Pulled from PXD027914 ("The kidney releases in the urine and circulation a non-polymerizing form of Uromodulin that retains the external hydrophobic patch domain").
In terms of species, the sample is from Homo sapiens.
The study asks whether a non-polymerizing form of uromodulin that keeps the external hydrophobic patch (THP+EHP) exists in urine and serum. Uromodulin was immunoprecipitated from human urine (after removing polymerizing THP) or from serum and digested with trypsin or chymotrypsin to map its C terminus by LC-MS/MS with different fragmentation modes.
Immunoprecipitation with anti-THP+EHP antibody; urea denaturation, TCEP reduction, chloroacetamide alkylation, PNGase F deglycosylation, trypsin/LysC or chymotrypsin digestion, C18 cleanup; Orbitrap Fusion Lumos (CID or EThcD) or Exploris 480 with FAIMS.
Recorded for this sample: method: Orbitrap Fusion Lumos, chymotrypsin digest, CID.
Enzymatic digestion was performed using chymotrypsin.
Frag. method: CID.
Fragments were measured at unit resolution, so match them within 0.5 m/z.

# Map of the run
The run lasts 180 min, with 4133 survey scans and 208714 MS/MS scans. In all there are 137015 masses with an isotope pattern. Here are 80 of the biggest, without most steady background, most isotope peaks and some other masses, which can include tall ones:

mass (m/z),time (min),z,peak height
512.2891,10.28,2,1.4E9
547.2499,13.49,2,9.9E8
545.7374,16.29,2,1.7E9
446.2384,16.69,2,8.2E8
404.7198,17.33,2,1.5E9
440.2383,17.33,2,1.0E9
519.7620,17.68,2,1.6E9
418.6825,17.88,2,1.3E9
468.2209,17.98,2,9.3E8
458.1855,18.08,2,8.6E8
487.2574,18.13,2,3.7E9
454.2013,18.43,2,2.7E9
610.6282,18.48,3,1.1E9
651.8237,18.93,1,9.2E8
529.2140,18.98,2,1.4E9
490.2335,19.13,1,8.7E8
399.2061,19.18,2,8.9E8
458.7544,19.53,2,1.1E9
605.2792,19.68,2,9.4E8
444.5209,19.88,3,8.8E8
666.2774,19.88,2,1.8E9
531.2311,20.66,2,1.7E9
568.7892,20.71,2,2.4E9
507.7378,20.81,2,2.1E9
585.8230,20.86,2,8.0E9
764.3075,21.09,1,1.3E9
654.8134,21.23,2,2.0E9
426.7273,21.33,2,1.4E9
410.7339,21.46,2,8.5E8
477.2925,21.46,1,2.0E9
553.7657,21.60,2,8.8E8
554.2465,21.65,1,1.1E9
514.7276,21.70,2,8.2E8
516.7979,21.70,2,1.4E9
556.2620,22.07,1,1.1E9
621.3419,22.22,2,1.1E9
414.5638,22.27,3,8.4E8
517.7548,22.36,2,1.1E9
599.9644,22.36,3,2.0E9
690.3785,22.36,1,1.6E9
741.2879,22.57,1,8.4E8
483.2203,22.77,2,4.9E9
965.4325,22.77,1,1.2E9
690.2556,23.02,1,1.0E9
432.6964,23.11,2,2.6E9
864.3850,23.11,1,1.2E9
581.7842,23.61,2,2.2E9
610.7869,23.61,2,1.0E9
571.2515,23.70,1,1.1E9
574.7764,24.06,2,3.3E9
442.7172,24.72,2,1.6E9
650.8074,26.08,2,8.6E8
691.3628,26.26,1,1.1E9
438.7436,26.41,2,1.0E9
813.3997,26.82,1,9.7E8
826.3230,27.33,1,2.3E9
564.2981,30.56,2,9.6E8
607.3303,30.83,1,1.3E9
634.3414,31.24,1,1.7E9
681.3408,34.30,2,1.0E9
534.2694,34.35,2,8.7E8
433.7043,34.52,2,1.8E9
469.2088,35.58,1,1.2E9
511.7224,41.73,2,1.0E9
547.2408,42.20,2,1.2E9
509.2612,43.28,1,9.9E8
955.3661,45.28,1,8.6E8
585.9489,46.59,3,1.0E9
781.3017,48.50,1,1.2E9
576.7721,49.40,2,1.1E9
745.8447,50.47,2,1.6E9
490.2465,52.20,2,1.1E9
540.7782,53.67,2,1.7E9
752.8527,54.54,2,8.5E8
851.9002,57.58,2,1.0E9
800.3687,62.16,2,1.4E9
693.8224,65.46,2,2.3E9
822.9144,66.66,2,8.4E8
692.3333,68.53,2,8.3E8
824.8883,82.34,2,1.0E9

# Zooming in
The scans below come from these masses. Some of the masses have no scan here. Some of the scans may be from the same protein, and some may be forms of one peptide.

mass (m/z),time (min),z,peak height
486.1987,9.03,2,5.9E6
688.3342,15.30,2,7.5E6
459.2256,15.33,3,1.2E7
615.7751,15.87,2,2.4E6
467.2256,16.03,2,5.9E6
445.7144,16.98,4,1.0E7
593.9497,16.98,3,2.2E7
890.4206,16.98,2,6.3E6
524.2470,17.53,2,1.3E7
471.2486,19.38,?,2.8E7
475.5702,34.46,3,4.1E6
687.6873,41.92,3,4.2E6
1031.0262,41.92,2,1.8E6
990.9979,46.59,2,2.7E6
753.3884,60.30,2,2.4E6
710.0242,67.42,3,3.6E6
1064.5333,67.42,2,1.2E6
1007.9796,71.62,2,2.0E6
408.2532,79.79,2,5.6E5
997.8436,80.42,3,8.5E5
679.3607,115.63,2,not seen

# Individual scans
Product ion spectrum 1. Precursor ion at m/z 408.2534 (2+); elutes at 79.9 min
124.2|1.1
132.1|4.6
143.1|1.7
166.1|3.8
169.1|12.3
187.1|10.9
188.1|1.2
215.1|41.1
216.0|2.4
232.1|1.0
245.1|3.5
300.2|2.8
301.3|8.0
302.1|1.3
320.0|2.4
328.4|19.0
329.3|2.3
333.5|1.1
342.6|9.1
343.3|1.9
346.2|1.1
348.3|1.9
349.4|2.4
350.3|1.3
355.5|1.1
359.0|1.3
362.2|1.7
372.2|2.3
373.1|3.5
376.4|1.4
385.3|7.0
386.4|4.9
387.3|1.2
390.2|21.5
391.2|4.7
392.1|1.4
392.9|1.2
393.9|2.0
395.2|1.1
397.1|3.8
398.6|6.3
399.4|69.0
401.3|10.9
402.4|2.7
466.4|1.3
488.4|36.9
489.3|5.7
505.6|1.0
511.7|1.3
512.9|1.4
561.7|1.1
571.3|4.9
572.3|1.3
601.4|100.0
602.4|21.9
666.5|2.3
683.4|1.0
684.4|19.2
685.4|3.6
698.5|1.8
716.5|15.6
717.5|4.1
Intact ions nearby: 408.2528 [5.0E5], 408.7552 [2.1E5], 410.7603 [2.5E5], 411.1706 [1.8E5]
Best match: VDLSRIL - 99%
Peak labels:
132.1 → y1
187.1 → a2
215.1 → b2
245.1 → y2
300.2 → a3
301.3 → y5 2+
328.4 → b3
397.1 → b4-H2O
399.4 → precursor-H2O 2+
401.3 → y3
402.4 → y3 isotope
488.4 → y4
489.3 → y4 isotope
571.3 → b5
572.3 → b5 isotope
601.4 → y5
602.4 → y5 isotope
666.5 → b6-H2O
684.4 → b6
685.4 → b6 isotope
716.5 → y6
717.5 → y6 isotope

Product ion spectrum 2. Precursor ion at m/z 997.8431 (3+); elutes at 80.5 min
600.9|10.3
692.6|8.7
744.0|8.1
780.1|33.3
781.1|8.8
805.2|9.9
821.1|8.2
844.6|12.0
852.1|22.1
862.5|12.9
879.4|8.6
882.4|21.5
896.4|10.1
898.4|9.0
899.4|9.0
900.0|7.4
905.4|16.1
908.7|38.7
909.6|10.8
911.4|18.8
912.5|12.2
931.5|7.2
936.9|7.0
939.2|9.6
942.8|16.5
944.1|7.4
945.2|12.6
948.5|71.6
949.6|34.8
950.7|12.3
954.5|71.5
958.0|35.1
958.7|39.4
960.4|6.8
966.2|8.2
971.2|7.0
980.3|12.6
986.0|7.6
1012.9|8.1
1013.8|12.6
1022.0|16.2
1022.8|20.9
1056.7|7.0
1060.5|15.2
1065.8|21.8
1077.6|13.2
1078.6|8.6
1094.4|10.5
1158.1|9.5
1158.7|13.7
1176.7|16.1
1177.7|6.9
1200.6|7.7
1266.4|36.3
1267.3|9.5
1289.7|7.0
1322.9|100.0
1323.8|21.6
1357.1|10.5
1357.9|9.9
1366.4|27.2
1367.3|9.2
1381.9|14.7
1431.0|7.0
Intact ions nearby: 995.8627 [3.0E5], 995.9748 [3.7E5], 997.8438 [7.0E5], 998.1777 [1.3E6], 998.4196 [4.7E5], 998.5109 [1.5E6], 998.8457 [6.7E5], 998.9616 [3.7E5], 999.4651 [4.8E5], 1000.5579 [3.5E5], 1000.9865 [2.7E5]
Best match: TKTEELNREVATNSELVQSGKSEISEL - 99%
Peak labels:
600.9 → b10 2+
744.0 → b13 2+
852.1 → b15 2+ or y16-H2O 2+
862.5 → y8
896.4 → y17 2+
908.7 → b16 2+
911.4 → b25 3+
931.5 → y9-H2O
954.5 → b26 3+ or b8-H2O
958.0 → b17 2+
1022.0 → b18 2+
1056.7 → b19-H2O 2+
1060.5 → y10-NH3
1065.8 → b19 2+
1077.6 → y10
1078.6 → y10 isotope
1094.4 → b20 2+
1158.1 → b21 2+
1176.7 → y11
1177.7 → y11 isotope
1200.6 → b10
1266.4 → b23 2+
1289.7 → y12
1322.9 → b24 2+
1366.4 → b25 2+
1381.9 → y25 2+
1431.0 → b26 2+

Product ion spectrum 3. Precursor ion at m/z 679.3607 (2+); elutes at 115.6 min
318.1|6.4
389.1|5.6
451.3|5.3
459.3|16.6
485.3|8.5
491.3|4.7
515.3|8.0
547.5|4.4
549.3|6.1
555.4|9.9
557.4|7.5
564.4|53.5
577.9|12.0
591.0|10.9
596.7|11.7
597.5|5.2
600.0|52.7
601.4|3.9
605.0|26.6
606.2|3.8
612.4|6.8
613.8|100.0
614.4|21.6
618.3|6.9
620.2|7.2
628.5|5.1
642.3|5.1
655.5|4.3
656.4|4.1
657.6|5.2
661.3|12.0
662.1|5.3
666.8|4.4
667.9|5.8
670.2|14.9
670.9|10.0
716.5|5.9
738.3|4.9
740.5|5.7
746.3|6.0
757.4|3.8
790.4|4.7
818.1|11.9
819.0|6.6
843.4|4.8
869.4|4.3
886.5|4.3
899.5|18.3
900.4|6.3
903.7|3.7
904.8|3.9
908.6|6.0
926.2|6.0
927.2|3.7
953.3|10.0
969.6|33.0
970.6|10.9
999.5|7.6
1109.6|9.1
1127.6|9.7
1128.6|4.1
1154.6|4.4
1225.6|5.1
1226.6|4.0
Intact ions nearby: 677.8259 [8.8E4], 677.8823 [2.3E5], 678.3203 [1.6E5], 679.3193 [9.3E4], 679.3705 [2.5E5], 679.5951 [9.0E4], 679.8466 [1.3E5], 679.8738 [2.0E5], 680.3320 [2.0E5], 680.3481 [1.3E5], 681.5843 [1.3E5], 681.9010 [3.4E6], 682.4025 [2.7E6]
Best match: MDAAPGVDLTRVL - 80%
Peak labels:
318.1 → b3
389.1 → b4
485.3 → y9 2+
515.3 → a6
564.4 → b11 2+
601.4 → y5
605.0 → y12-H2O 2+ or b12-H2O 2+
613.8 → y12 2+ or b12 2+
642.3 → b7
670.2 → precursor-H2O 2+
716.5 → y6
757.4 → b8
953.3 → b10-H2O
969.6 → y9
970.6 → y9 isotope
1109.6 → b11-H2O
1127.6 → b11
1128.6 → b11 isotope

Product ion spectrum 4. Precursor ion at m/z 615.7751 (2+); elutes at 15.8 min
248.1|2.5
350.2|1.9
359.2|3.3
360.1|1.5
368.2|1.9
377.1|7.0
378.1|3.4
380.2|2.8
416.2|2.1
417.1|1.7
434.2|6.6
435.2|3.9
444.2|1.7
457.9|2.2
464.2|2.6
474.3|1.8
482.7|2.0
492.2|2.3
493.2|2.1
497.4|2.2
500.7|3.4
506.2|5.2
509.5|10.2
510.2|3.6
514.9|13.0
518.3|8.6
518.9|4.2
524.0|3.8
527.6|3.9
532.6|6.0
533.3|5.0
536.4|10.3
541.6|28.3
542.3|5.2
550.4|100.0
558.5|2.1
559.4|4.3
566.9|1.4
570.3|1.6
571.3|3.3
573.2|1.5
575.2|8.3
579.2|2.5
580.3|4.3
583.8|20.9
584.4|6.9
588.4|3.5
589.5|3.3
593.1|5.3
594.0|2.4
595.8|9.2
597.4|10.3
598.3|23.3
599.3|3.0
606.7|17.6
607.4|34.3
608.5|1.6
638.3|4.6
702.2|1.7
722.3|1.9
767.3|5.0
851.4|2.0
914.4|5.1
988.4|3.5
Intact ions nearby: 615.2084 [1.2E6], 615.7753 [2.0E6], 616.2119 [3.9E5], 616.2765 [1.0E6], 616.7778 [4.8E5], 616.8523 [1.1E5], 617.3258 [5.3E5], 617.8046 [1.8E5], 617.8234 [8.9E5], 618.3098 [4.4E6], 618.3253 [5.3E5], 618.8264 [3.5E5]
Best match: KNHEEEM(+15.99)NAL - 99%
Peak labels:
380.2 → b3
464.2 → y4
492.2 → b4-NH3
514.9 → b8 2+
550.4 → b9 2+
575.2 → y5-H2O
606.7 → precursor-H2O 2+
638.3 → b5
767.3 → b6
851.4 → y7
914.4 → b7
988.4 → y8

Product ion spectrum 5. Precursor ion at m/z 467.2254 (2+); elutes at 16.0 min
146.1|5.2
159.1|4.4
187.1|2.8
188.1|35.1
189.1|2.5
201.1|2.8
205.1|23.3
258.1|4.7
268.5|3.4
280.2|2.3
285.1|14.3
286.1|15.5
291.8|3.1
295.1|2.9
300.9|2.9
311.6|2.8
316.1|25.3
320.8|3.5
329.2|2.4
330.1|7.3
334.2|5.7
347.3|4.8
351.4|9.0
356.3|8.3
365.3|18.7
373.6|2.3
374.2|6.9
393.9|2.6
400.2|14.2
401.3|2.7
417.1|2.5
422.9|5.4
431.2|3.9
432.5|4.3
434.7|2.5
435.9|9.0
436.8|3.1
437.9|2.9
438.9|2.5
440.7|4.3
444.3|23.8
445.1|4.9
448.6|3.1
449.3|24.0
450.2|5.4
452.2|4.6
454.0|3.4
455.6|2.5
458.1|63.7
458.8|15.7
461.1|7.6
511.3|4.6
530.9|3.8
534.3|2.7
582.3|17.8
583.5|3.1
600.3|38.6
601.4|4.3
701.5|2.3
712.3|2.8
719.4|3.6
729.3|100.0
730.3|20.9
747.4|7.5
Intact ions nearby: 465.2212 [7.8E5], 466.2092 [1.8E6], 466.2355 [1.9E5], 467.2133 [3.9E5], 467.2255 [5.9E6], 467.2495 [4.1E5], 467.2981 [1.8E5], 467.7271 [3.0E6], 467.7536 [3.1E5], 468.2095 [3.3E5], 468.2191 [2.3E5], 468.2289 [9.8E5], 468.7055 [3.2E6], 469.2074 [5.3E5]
Best match: RKDAEEW - 95%
Peak labels:
159.1 → Imm-W
187.1 → y1-H2O
188.1 → y1-NH3
205.1 → y1
285.1 → b2
316.1 → y2-H2O
334.2 → y2
365.3 → b6 2+
400.2 → b3
401.3 → b3 isotope
458.1 → precursor-H2O 2+
534.3 → y4
582.3 → b5-H2O
583.5 → b5-H2O isotope
600.3 → b5
601.4 → b5 isotope
729.3 → b6
730.3 → b6 isotope

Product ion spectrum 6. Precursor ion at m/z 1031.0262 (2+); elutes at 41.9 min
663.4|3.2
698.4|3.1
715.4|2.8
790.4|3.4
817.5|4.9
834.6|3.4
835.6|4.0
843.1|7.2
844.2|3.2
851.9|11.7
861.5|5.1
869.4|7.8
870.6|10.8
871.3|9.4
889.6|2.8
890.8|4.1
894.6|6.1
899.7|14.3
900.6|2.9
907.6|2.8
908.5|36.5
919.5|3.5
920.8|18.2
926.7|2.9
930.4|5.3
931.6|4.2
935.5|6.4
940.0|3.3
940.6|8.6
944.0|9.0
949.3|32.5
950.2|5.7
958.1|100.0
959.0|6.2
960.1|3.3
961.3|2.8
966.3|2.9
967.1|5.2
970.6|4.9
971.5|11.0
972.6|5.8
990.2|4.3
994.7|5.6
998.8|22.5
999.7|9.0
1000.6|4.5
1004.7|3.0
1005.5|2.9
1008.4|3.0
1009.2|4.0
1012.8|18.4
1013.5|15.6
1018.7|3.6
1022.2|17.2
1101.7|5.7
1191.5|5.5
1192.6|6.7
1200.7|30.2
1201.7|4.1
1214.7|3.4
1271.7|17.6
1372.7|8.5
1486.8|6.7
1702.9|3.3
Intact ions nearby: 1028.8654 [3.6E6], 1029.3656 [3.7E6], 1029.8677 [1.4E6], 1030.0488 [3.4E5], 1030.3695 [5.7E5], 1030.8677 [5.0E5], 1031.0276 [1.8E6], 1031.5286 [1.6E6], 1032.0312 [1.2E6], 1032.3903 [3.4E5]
Against scan 2, the neutral mass is about 930.47 Da lighter. Recurring here: that scan's b10, b16 2+ and b17 2+.
Best match: TKTEELNREVATNSELVQ - 99%
Peak labels:
790.4 → y7
851.9 → b15 2+
861.5 → y8
899.7 → b16-H2O 2+
908.5 → b16 2+
949.3 → b17-H2O 2+
958.1 → b17 2+
971.5 → y17-H2O 2+
1022.2 → precursor-H2O 2+
1101.7 → b9
1200.7 → b10
1201.7 → b10 isotope
1271.7 → b11
1372.7 → b12
1486.8 → b13
1702.9 → b15

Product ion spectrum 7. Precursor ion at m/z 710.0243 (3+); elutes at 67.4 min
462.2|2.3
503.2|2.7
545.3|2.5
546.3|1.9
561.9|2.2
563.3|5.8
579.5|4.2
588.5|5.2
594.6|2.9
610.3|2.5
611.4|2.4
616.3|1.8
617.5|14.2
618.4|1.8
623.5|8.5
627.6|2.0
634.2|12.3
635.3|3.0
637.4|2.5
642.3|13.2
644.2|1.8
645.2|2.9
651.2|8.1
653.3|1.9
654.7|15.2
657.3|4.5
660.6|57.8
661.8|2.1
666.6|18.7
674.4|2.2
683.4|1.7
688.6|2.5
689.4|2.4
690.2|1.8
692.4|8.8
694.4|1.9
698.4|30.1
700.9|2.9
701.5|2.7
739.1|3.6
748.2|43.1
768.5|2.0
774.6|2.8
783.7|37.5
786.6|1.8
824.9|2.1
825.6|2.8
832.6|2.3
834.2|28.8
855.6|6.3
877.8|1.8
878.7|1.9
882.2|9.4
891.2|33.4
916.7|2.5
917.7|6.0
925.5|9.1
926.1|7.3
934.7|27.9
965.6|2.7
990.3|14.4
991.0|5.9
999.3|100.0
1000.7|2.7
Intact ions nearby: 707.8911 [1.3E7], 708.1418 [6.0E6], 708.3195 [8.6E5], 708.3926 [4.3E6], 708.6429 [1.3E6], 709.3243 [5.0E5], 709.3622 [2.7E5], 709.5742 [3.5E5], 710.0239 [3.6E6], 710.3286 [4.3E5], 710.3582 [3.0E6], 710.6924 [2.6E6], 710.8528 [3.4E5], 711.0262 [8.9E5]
Best match: FFTKTEELNREVATNSEL - 99%
Peak labels:
462.2 → y4
545.3 → y5-H2O
563.3 → y5
623.5 → y11 2+ or b16 3+
634.2 → y6
635.3 → y6 isotope
666.6 → b17 3+
698.4 → b11 2+
748.2 → b12 2+
783.7 → b13 2+
834.2 → b14 2+
882.2 → b15-H2O 2+
891.2 → b15 2+
917.7 → y16 2+
925.5 → b16-H2O 2+
934.7 → b16 2+
999.3 → b17 2+

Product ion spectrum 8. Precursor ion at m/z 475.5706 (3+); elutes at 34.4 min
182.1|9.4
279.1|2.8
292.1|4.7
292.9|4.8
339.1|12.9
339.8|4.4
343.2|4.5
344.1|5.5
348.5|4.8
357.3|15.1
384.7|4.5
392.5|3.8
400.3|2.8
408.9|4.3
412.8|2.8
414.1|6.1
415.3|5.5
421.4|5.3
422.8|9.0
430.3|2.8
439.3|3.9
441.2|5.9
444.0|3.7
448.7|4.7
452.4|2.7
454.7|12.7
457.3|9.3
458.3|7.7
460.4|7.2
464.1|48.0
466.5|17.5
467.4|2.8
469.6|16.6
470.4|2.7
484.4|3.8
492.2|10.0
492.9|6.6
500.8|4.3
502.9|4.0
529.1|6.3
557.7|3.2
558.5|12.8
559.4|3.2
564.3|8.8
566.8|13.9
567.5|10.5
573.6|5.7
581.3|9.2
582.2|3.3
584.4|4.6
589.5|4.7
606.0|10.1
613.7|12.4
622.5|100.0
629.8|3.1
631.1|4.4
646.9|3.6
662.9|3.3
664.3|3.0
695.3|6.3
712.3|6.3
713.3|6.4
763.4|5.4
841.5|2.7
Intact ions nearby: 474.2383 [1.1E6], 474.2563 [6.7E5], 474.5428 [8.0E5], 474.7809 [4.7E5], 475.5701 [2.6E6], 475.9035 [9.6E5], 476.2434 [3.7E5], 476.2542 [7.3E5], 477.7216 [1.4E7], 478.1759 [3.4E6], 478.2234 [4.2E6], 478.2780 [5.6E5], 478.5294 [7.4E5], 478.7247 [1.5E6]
Best match: SRILNEMRDQY - 99%
Peak labels:
182.1 → y1
292.1 → y2-H2O
357.3 → b3 or b6 2+
422.8 → b7 2+
492.2 → b8-NH3 2+ or b8-H2O 2+
500.8 → b8 2+
558.5 → b9 2+
564.3 → y4-NH3
581.3 → y4
582.2 → y4 isotope
584.4 → b5
622.5 → b10 2+
712.3 → y5
713.3 → b6

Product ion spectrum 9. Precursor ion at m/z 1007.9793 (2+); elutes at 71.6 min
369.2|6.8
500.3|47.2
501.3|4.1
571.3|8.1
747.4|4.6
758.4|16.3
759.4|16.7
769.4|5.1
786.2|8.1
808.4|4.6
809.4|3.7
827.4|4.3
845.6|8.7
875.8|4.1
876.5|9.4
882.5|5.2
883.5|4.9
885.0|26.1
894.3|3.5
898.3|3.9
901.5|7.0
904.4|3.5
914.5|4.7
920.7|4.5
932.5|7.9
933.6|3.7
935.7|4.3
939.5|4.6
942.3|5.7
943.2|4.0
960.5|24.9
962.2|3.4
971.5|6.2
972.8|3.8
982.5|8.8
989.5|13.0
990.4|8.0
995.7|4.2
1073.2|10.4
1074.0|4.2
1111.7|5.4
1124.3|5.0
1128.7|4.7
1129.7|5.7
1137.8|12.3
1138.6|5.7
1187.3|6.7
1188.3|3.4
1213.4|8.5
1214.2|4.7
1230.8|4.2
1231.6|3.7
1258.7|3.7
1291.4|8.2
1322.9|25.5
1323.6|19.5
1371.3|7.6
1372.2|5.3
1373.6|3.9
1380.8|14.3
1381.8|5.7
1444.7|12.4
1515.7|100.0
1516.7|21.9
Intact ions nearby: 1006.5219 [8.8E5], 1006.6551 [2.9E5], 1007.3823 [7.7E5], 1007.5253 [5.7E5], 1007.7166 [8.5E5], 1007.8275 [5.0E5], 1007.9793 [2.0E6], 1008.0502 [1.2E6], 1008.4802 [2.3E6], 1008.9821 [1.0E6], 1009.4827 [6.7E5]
Best match: RGQVGGDVNVEM(+15.99)DAAPGVDL - 99%
Peak labels:
500.3 → y5
501.3 → y5 isotope
571.3 → y6
758.4 → b15 2+
769.4 → b8
883.5 → b9
885.0 → b18 2+
904.4 → y9
982.5 → b10
1111.7 → b11
1258.7 → b12
1373.6 → b13
1444.7 → b14
1515.7 → b15
1516.7 → b15 isotope

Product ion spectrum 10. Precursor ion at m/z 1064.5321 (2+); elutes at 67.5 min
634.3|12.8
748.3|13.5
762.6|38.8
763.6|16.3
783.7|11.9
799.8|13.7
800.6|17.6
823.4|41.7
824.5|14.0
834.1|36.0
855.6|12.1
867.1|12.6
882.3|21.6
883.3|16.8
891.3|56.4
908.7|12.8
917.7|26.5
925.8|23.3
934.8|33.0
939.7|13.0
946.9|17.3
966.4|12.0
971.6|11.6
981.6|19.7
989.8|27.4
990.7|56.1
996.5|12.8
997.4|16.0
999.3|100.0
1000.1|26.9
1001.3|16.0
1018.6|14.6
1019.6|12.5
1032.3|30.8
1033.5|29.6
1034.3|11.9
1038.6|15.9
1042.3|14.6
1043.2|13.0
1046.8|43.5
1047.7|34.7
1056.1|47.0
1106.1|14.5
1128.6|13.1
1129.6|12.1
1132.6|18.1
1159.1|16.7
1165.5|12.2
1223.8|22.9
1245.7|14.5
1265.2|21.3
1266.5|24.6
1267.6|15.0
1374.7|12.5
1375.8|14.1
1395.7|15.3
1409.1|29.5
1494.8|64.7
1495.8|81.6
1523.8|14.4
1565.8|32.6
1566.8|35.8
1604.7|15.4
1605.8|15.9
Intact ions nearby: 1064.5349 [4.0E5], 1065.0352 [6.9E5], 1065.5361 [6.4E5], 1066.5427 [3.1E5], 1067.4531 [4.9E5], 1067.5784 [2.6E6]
The same neutral mass as scan 7, at another charge and at about the same time. The peaks in common include that scan's b14 2+, b16 2+, b17 2+, y6 and y16 2+.
Best match: FFTKTEELNREVATNSEL - 99%
Peak labels:
634.3 → y6
834.1 → b14 2+
855.6 → a7
867.1 → y15 2+
917.7 → y16 2+
934.8 → b16 2+
996.5 → b8
999.3 → b17 2+
1018.6 → y9
1132.6 → y10
1245.7 → y11
1266.5 → b10
1267.6 → b10 isotope
1374.7 → y12
1395.7 → b11
1494.8 → b12
1565.8 → b13
1566.8 → b13 isotope
1604.7 → y14
1605.8 → y14 isotope

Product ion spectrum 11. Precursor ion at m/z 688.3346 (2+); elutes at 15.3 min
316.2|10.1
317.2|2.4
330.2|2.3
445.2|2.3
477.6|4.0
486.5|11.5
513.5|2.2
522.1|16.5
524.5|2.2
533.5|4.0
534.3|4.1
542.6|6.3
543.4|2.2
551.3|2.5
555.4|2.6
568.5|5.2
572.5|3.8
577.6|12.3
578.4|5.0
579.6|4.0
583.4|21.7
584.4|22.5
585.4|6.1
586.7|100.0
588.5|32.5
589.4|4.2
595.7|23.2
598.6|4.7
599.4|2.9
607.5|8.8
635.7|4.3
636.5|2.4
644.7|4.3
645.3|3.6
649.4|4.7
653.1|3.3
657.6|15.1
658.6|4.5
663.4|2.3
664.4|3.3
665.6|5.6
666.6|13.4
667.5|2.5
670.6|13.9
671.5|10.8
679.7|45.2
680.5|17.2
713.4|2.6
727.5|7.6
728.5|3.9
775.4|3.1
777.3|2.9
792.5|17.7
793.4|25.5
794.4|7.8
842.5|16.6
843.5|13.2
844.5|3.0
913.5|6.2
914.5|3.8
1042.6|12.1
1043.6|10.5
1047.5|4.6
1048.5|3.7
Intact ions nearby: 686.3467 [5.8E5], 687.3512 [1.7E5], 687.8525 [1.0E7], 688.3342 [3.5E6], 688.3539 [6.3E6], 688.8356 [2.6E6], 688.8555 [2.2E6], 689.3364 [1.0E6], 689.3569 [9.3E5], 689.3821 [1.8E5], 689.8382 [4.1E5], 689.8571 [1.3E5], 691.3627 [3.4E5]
Relative to scan 5, the neutral mass is about 442.22 Da heavier. Recurring here: scan 5's y4. Shifted by that mass, divided by the ion's charge: scan 5's b2 to 727.5 (b6 here), b3 to 842.5 (b7 here), b5 to 1042.6 (b9 here), b6 2+ to 586.7 (b10 2+ here).
Best match: AEKNRKDAEEW - 99%
Peak labels:
316.2 → y2-H2O
445.2 → y3-H2O
522.1 → b9 2+
534.3 → y4
586.7 → b10 2+
588.5 → y9 2+
649.4 → y5
679.7 → precursor-H2O 2+
727.5 → b6
728.5 → b6 isotope
777.3 → y6
842.5 → b7
913.5 → b8
914.5 → b8 isotope
1042.6 → b9
1047.5 → y8
1048.5 → y8 isotope

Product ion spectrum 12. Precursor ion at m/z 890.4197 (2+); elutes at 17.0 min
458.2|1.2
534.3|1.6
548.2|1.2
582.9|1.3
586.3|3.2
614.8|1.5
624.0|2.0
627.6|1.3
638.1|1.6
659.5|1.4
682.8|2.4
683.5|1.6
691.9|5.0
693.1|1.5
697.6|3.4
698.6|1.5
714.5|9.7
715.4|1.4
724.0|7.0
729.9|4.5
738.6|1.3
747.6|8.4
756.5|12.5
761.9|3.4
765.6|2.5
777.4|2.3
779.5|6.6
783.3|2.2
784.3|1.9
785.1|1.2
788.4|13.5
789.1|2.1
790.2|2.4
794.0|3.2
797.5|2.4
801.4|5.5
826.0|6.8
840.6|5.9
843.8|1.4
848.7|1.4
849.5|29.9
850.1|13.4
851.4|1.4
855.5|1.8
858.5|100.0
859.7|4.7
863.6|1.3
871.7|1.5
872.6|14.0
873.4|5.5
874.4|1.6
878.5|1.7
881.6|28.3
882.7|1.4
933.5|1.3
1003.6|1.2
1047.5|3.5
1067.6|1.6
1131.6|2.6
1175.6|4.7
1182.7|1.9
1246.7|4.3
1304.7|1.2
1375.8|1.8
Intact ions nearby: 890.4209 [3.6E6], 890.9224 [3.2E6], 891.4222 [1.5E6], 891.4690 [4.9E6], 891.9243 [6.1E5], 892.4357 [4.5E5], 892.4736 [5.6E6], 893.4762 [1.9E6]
Relative to scan 11, the neutral mass is about 404.17 Da heavier. The peaks in common include that scan's y6 and y8. Shifted by that mass, divided by the ion's charge: scan 11's b6 to 1131.6 (b9 here), b7 to 1246.7 (b10 here), b10 2+ to 788.4 (b13 2+ here).
Best match: EKM(+15.99)AEKNRKDAEEW - 99%
Peak labels:
761.9 → y12 2+
777.4 → y6
788.4 → b13 2+
826.0 → y13 2+
881.6 → precursor-H2O 2+
1047.5 → y8
1131.6 → b9
1175.6 → y9
1246.7 → b10

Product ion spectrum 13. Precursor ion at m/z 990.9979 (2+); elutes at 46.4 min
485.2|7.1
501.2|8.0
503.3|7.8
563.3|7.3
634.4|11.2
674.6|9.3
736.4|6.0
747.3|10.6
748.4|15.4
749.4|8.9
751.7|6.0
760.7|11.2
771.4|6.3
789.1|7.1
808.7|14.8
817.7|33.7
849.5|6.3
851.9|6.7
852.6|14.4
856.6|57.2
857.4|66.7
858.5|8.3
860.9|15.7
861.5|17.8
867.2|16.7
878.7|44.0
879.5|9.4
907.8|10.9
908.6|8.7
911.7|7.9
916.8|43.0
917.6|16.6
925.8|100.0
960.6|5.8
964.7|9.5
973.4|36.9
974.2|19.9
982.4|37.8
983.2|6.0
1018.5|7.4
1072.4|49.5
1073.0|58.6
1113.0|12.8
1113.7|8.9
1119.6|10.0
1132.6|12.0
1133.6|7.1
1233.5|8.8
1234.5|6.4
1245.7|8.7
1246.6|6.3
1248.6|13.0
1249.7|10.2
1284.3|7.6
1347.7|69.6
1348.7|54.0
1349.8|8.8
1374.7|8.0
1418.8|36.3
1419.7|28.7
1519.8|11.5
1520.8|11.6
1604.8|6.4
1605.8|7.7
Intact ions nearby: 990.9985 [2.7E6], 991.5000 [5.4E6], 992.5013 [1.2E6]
Compared with scan 10, this peptide measures about 147.07 Da lighter. The peaks in common include that scan's y6, y9, y10, y11, y12, y14 and y15 2+. Shifted by that mass: that scan's b8 to 849.5 (b7 here), b10 to 1119.6 (b9 here), b11 to 1248.6 (b10 here), b12 to 1347.7 (b11 here), b13 to 1418.8 (b12 here).
Best match: FTKTEELNREVATNSEL - 99%
Peak labels:
563.3 → y5
634.4 → y6
674.6 → b11 2+
736.4 → b6
760.7 → b13 2+
817.7 → b14 2+
849.5 → b7
860.9 → b15 2+
867.2 → y15 2+
908.6 → y16-H2O 2+
925.8 → b16 2+
982.4 → precursor-H2O 2+
1018.5 → y9
1119.6 → b9
1132.6 → y10
1133.6 → y10 isotope
1245.7 → y11
1246.6 → y11 isotope
1248.6 → b10
1249.7 → b10 isotope
1347.7 → b11
1348.7 → b11 isotope
1374.7 → y12
1418.8 → b12
1419.7 → b12 isotope
1519.8 → b13
1520.8 → b13 isotope
1604.8 → y14
1605.8 → a14

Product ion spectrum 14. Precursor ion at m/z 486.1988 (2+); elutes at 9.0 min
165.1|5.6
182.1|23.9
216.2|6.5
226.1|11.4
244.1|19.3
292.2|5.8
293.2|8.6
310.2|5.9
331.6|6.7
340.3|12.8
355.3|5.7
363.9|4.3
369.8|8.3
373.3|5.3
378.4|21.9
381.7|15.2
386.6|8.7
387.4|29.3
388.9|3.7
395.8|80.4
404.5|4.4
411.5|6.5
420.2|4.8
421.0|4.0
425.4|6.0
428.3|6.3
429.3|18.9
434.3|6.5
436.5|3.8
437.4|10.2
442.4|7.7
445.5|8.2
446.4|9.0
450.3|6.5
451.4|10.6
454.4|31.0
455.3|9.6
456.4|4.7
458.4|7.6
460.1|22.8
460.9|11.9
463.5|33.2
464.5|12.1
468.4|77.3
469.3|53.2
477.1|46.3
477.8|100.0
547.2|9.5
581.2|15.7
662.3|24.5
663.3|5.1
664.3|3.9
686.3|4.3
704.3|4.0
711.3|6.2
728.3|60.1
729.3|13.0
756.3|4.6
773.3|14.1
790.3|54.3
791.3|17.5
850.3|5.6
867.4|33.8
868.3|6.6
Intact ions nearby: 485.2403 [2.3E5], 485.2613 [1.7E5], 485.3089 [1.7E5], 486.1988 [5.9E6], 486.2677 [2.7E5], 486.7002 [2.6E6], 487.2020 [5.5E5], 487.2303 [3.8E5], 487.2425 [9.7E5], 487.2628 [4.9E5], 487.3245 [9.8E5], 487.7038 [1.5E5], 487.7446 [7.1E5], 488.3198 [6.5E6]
Relative to scan 8, the neutral mass is about 453.31 Da lighter. The peaks in common include that scan's y1 and y4. Shifted by that mass, divided by the ion's charge: scan 8's b10 2+ to 395.8 (b6 2+ here).
Best match: NEM(+15.99)RDQY - 99%
Peak labels:
182.1 → y1
216.2 → a2
226.1 → b2-H2O
244.1 → b2
292.2 → y2-H2O
293.2 → y2-NH3
310.2 → y2
395.8 → b6 2+
429.3 → y6 2+
477.1 → precursor-H2O 2+
547.2 → b4
581.2 → y4
662.3 → b5
663.3 → b5 isotope
711.3 → y5-NH3
728.3 → y5
729.3 → y5 isotope
773.3 → b6-NH3
790.3 → b6
791.3 → b6 isotope

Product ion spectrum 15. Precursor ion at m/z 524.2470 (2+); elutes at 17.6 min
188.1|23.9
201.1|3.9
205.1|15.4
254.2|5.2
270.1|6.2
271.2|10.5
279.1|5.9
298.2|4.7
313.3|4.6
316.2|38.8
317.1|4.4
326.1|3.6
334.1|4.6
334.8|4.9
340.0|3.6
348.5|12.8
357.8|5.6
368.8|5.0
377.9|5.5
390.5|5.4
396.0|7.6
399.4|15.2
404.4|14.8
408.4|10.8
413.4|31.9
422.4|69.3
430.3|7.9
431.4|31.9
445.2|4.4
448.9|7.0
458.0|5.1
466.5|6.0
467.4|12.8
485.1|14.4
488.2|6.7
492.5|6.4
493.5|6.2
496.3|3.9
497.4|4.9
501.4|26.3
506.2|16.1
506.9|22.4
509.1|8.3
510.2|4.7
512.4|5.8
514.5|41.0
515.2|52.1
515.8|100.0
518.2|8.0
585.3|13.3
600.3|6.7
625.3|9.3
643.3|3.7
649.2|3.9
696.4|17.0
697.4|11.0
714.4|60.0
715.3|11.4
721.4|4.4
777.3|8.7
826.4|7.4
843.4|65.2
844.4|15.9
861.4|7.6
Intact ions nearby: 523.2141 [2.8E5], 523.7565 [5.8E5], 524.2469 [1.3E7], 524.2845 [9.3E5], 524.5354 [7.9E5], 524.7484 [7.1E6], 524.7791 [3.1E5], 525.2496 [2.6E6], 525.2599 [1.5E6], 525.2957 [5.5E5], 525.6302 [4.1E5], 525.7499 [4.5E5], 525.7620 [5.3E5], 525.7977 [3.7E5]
Relative to scan 5, this peptide measures about 114.04 Da heavier. Recurring here: that scan's y1 and y2. Moved by the same mass, divided by the ion's charge: scan 5's b2 to 399.4 (b3 here), b5 to 714.4 (b6 here), b6 to 843.4 (b7 here), b6 2+ to 422.4 (b7 2+ here).
Best match: NRKDAEEW - 99%
Peak labels:
188.1 → y1-NH3
205.1 → y1
254.2 → b2-NH3
271.2 → b2
316.2 → y2-H2O
334.1 → y2
399.4 → b3
422.4 → b7 2+
445.2 → y3-H2O
467.4 → y7 2+
496.3 → b4-H2O
515.2 → precursor-H2O 2+
585.3 → b5
649.2 → y5
696.4 → b6-H2O
714.4 → b6
715.3 → b6 isotope
777.3 → y6
826.4 → b7-NH3
843.4 → b7
844.4 → b7 isotope

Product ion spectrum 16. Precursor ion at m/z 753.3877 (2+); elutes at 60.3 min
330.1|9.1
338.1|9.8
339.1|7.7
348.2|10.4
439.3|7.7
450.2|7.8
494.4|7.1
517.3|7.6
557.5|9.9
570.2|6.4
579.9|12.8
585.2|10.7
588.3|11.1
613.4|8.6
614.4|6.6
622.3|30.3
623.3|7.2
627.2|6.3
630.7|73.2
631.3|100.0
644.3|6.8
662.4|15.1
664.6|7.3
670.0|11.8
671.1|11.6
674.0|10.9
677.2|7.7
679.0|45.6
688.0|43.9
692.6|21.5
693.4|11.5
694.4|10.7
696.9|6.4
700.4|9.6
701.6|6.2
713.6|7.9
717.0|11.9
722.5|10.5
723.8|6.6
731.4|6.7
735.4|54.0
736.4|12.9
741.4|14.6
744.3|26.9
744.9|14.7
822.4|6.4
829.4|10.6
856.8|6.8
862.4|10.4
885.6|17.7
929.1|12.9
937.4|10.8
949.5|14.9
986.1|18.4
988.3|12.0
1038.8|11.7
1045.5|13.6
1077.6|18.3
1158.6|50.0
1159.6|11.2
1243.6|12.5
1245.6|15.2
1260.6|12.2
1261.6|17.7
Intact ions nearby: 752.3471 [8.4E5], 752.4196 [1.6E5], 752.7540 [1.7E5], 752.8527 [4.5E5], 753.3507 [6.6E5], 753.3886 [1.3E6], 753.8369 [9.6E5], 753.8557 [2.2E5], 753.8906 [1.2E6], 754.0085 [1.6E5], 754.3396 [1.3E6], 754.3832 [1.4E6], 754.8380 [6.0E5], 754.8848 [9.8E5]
Compared with scan 2, the neutral mass is about 1485.75 Da lighter. The peaks in common include that scan's y8 and y10. Shifted by that mass, divided by the ion's charge: that scan's b26 2+ to 688.0 (b13 2+ here).
Best match: SELVQSGKSEISEL - 99%
Peak labels:
330.1 → b3
348.2 → y3
579.9 → b11 2+ or y11-H2O 2+
627.2 → b6-NH3
644.3 → b6
677.2 → y6
679.0 → b13-H2O 2+
688.0 → b13 2+
744.3 → precursor-H2O 2+
829.4 → b8
862.4 → y8
949.5 → y9
1045.5 → b10
1077.6 → y10
1158.6 → b11
1159.6 → b11 isotope
1245.6 → b12

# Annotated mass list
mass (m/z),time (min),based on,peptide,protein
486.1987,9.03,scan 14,NEM(+15.99)RDQY,"KRT14 (or a close relative), a contaminant"
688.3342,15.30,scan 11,AEKNRKDAEEW,"KRT14 (or a close relative), a contaminant"
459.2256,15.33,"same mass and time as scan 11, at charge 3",AEKNRKDAEEW,"KRT14 (or a close relative), a contaminant"
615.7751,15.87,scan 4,KNHEEEM(+15.99)NAL,"KRT14 (or a close relative), a contaminant"
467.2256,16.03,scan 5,RKDAEEW,"KRT14 (or a close relative), a contaminant"
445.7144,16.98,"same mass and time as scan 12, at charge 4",EKM(+15.99)AEKNRKDAEEW,"KRT14 (or a close relative), a contaminant"
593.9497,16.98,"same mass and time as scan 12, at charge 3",EKM(+15.99)AEKNRKDAEEW,"KRT14 (or a close relative), a contaminant"
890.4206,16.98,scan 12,EKM(+15.99)AEKNRKDAEEW,"KRT14 (or a close relative), a contaminant"
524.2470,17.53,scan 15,NRKDAEEW,"KRT14 (or a close relative), a contaminant"
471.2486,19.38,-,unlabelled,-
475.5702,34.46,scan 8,SRILNEMRDQY,"KRT14 (or a close relative), a contaminant"
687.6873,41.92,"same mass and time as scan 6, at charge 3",TKTEELNREVATNSELVQ,"KRT14 (or a close relative), a contaminant"
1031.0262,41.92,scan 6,TKTEELNREVATNSELVQ,"KRT14 (or a close relative), a contaminant"
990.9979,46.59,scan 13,FTKTEELNREVATNSEL,"KRT14 (or a close relative), a contaminant"
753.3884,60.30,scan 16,SELVQSGKSEISEL,"KRT14 (or a close relative), a contaminant"
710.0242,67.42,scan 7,FFTKTEELNREVATNSEL,"KRT14 (or a close relative), a contaminant"
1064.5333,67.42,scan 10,FFTKTEELNREVATNSEL,"KRT14 (or a close relative), a contaminant"
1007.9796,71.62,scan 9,RGQVGGDVNVEM(+15.99)DAAPGVDL,"KRT14 (or a close relative), a contaminant"
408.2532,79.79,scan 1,VDLSRIL,"KRT14 (or a close relative), a contaminant"
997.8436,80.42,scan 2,TKTEELNREVATNSELVQSGKSEISEL,"KRT14 (or a close relative), a contaminant"
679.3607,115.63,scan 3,MDAAPGVDLTRVL (uncertain),-

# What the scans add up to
- Scans 1, 2, 4, 5, 6, 7, 8, 9, 10, 11, 12, 13, 14, 15 and 16: 14 peptides of Keratin, type I cytoskeletal 14 (KRT14, P02533), a common contaminant. These scans cover residues 251-334 of its 472 residues. 5 of the peptides could also come from a close relative.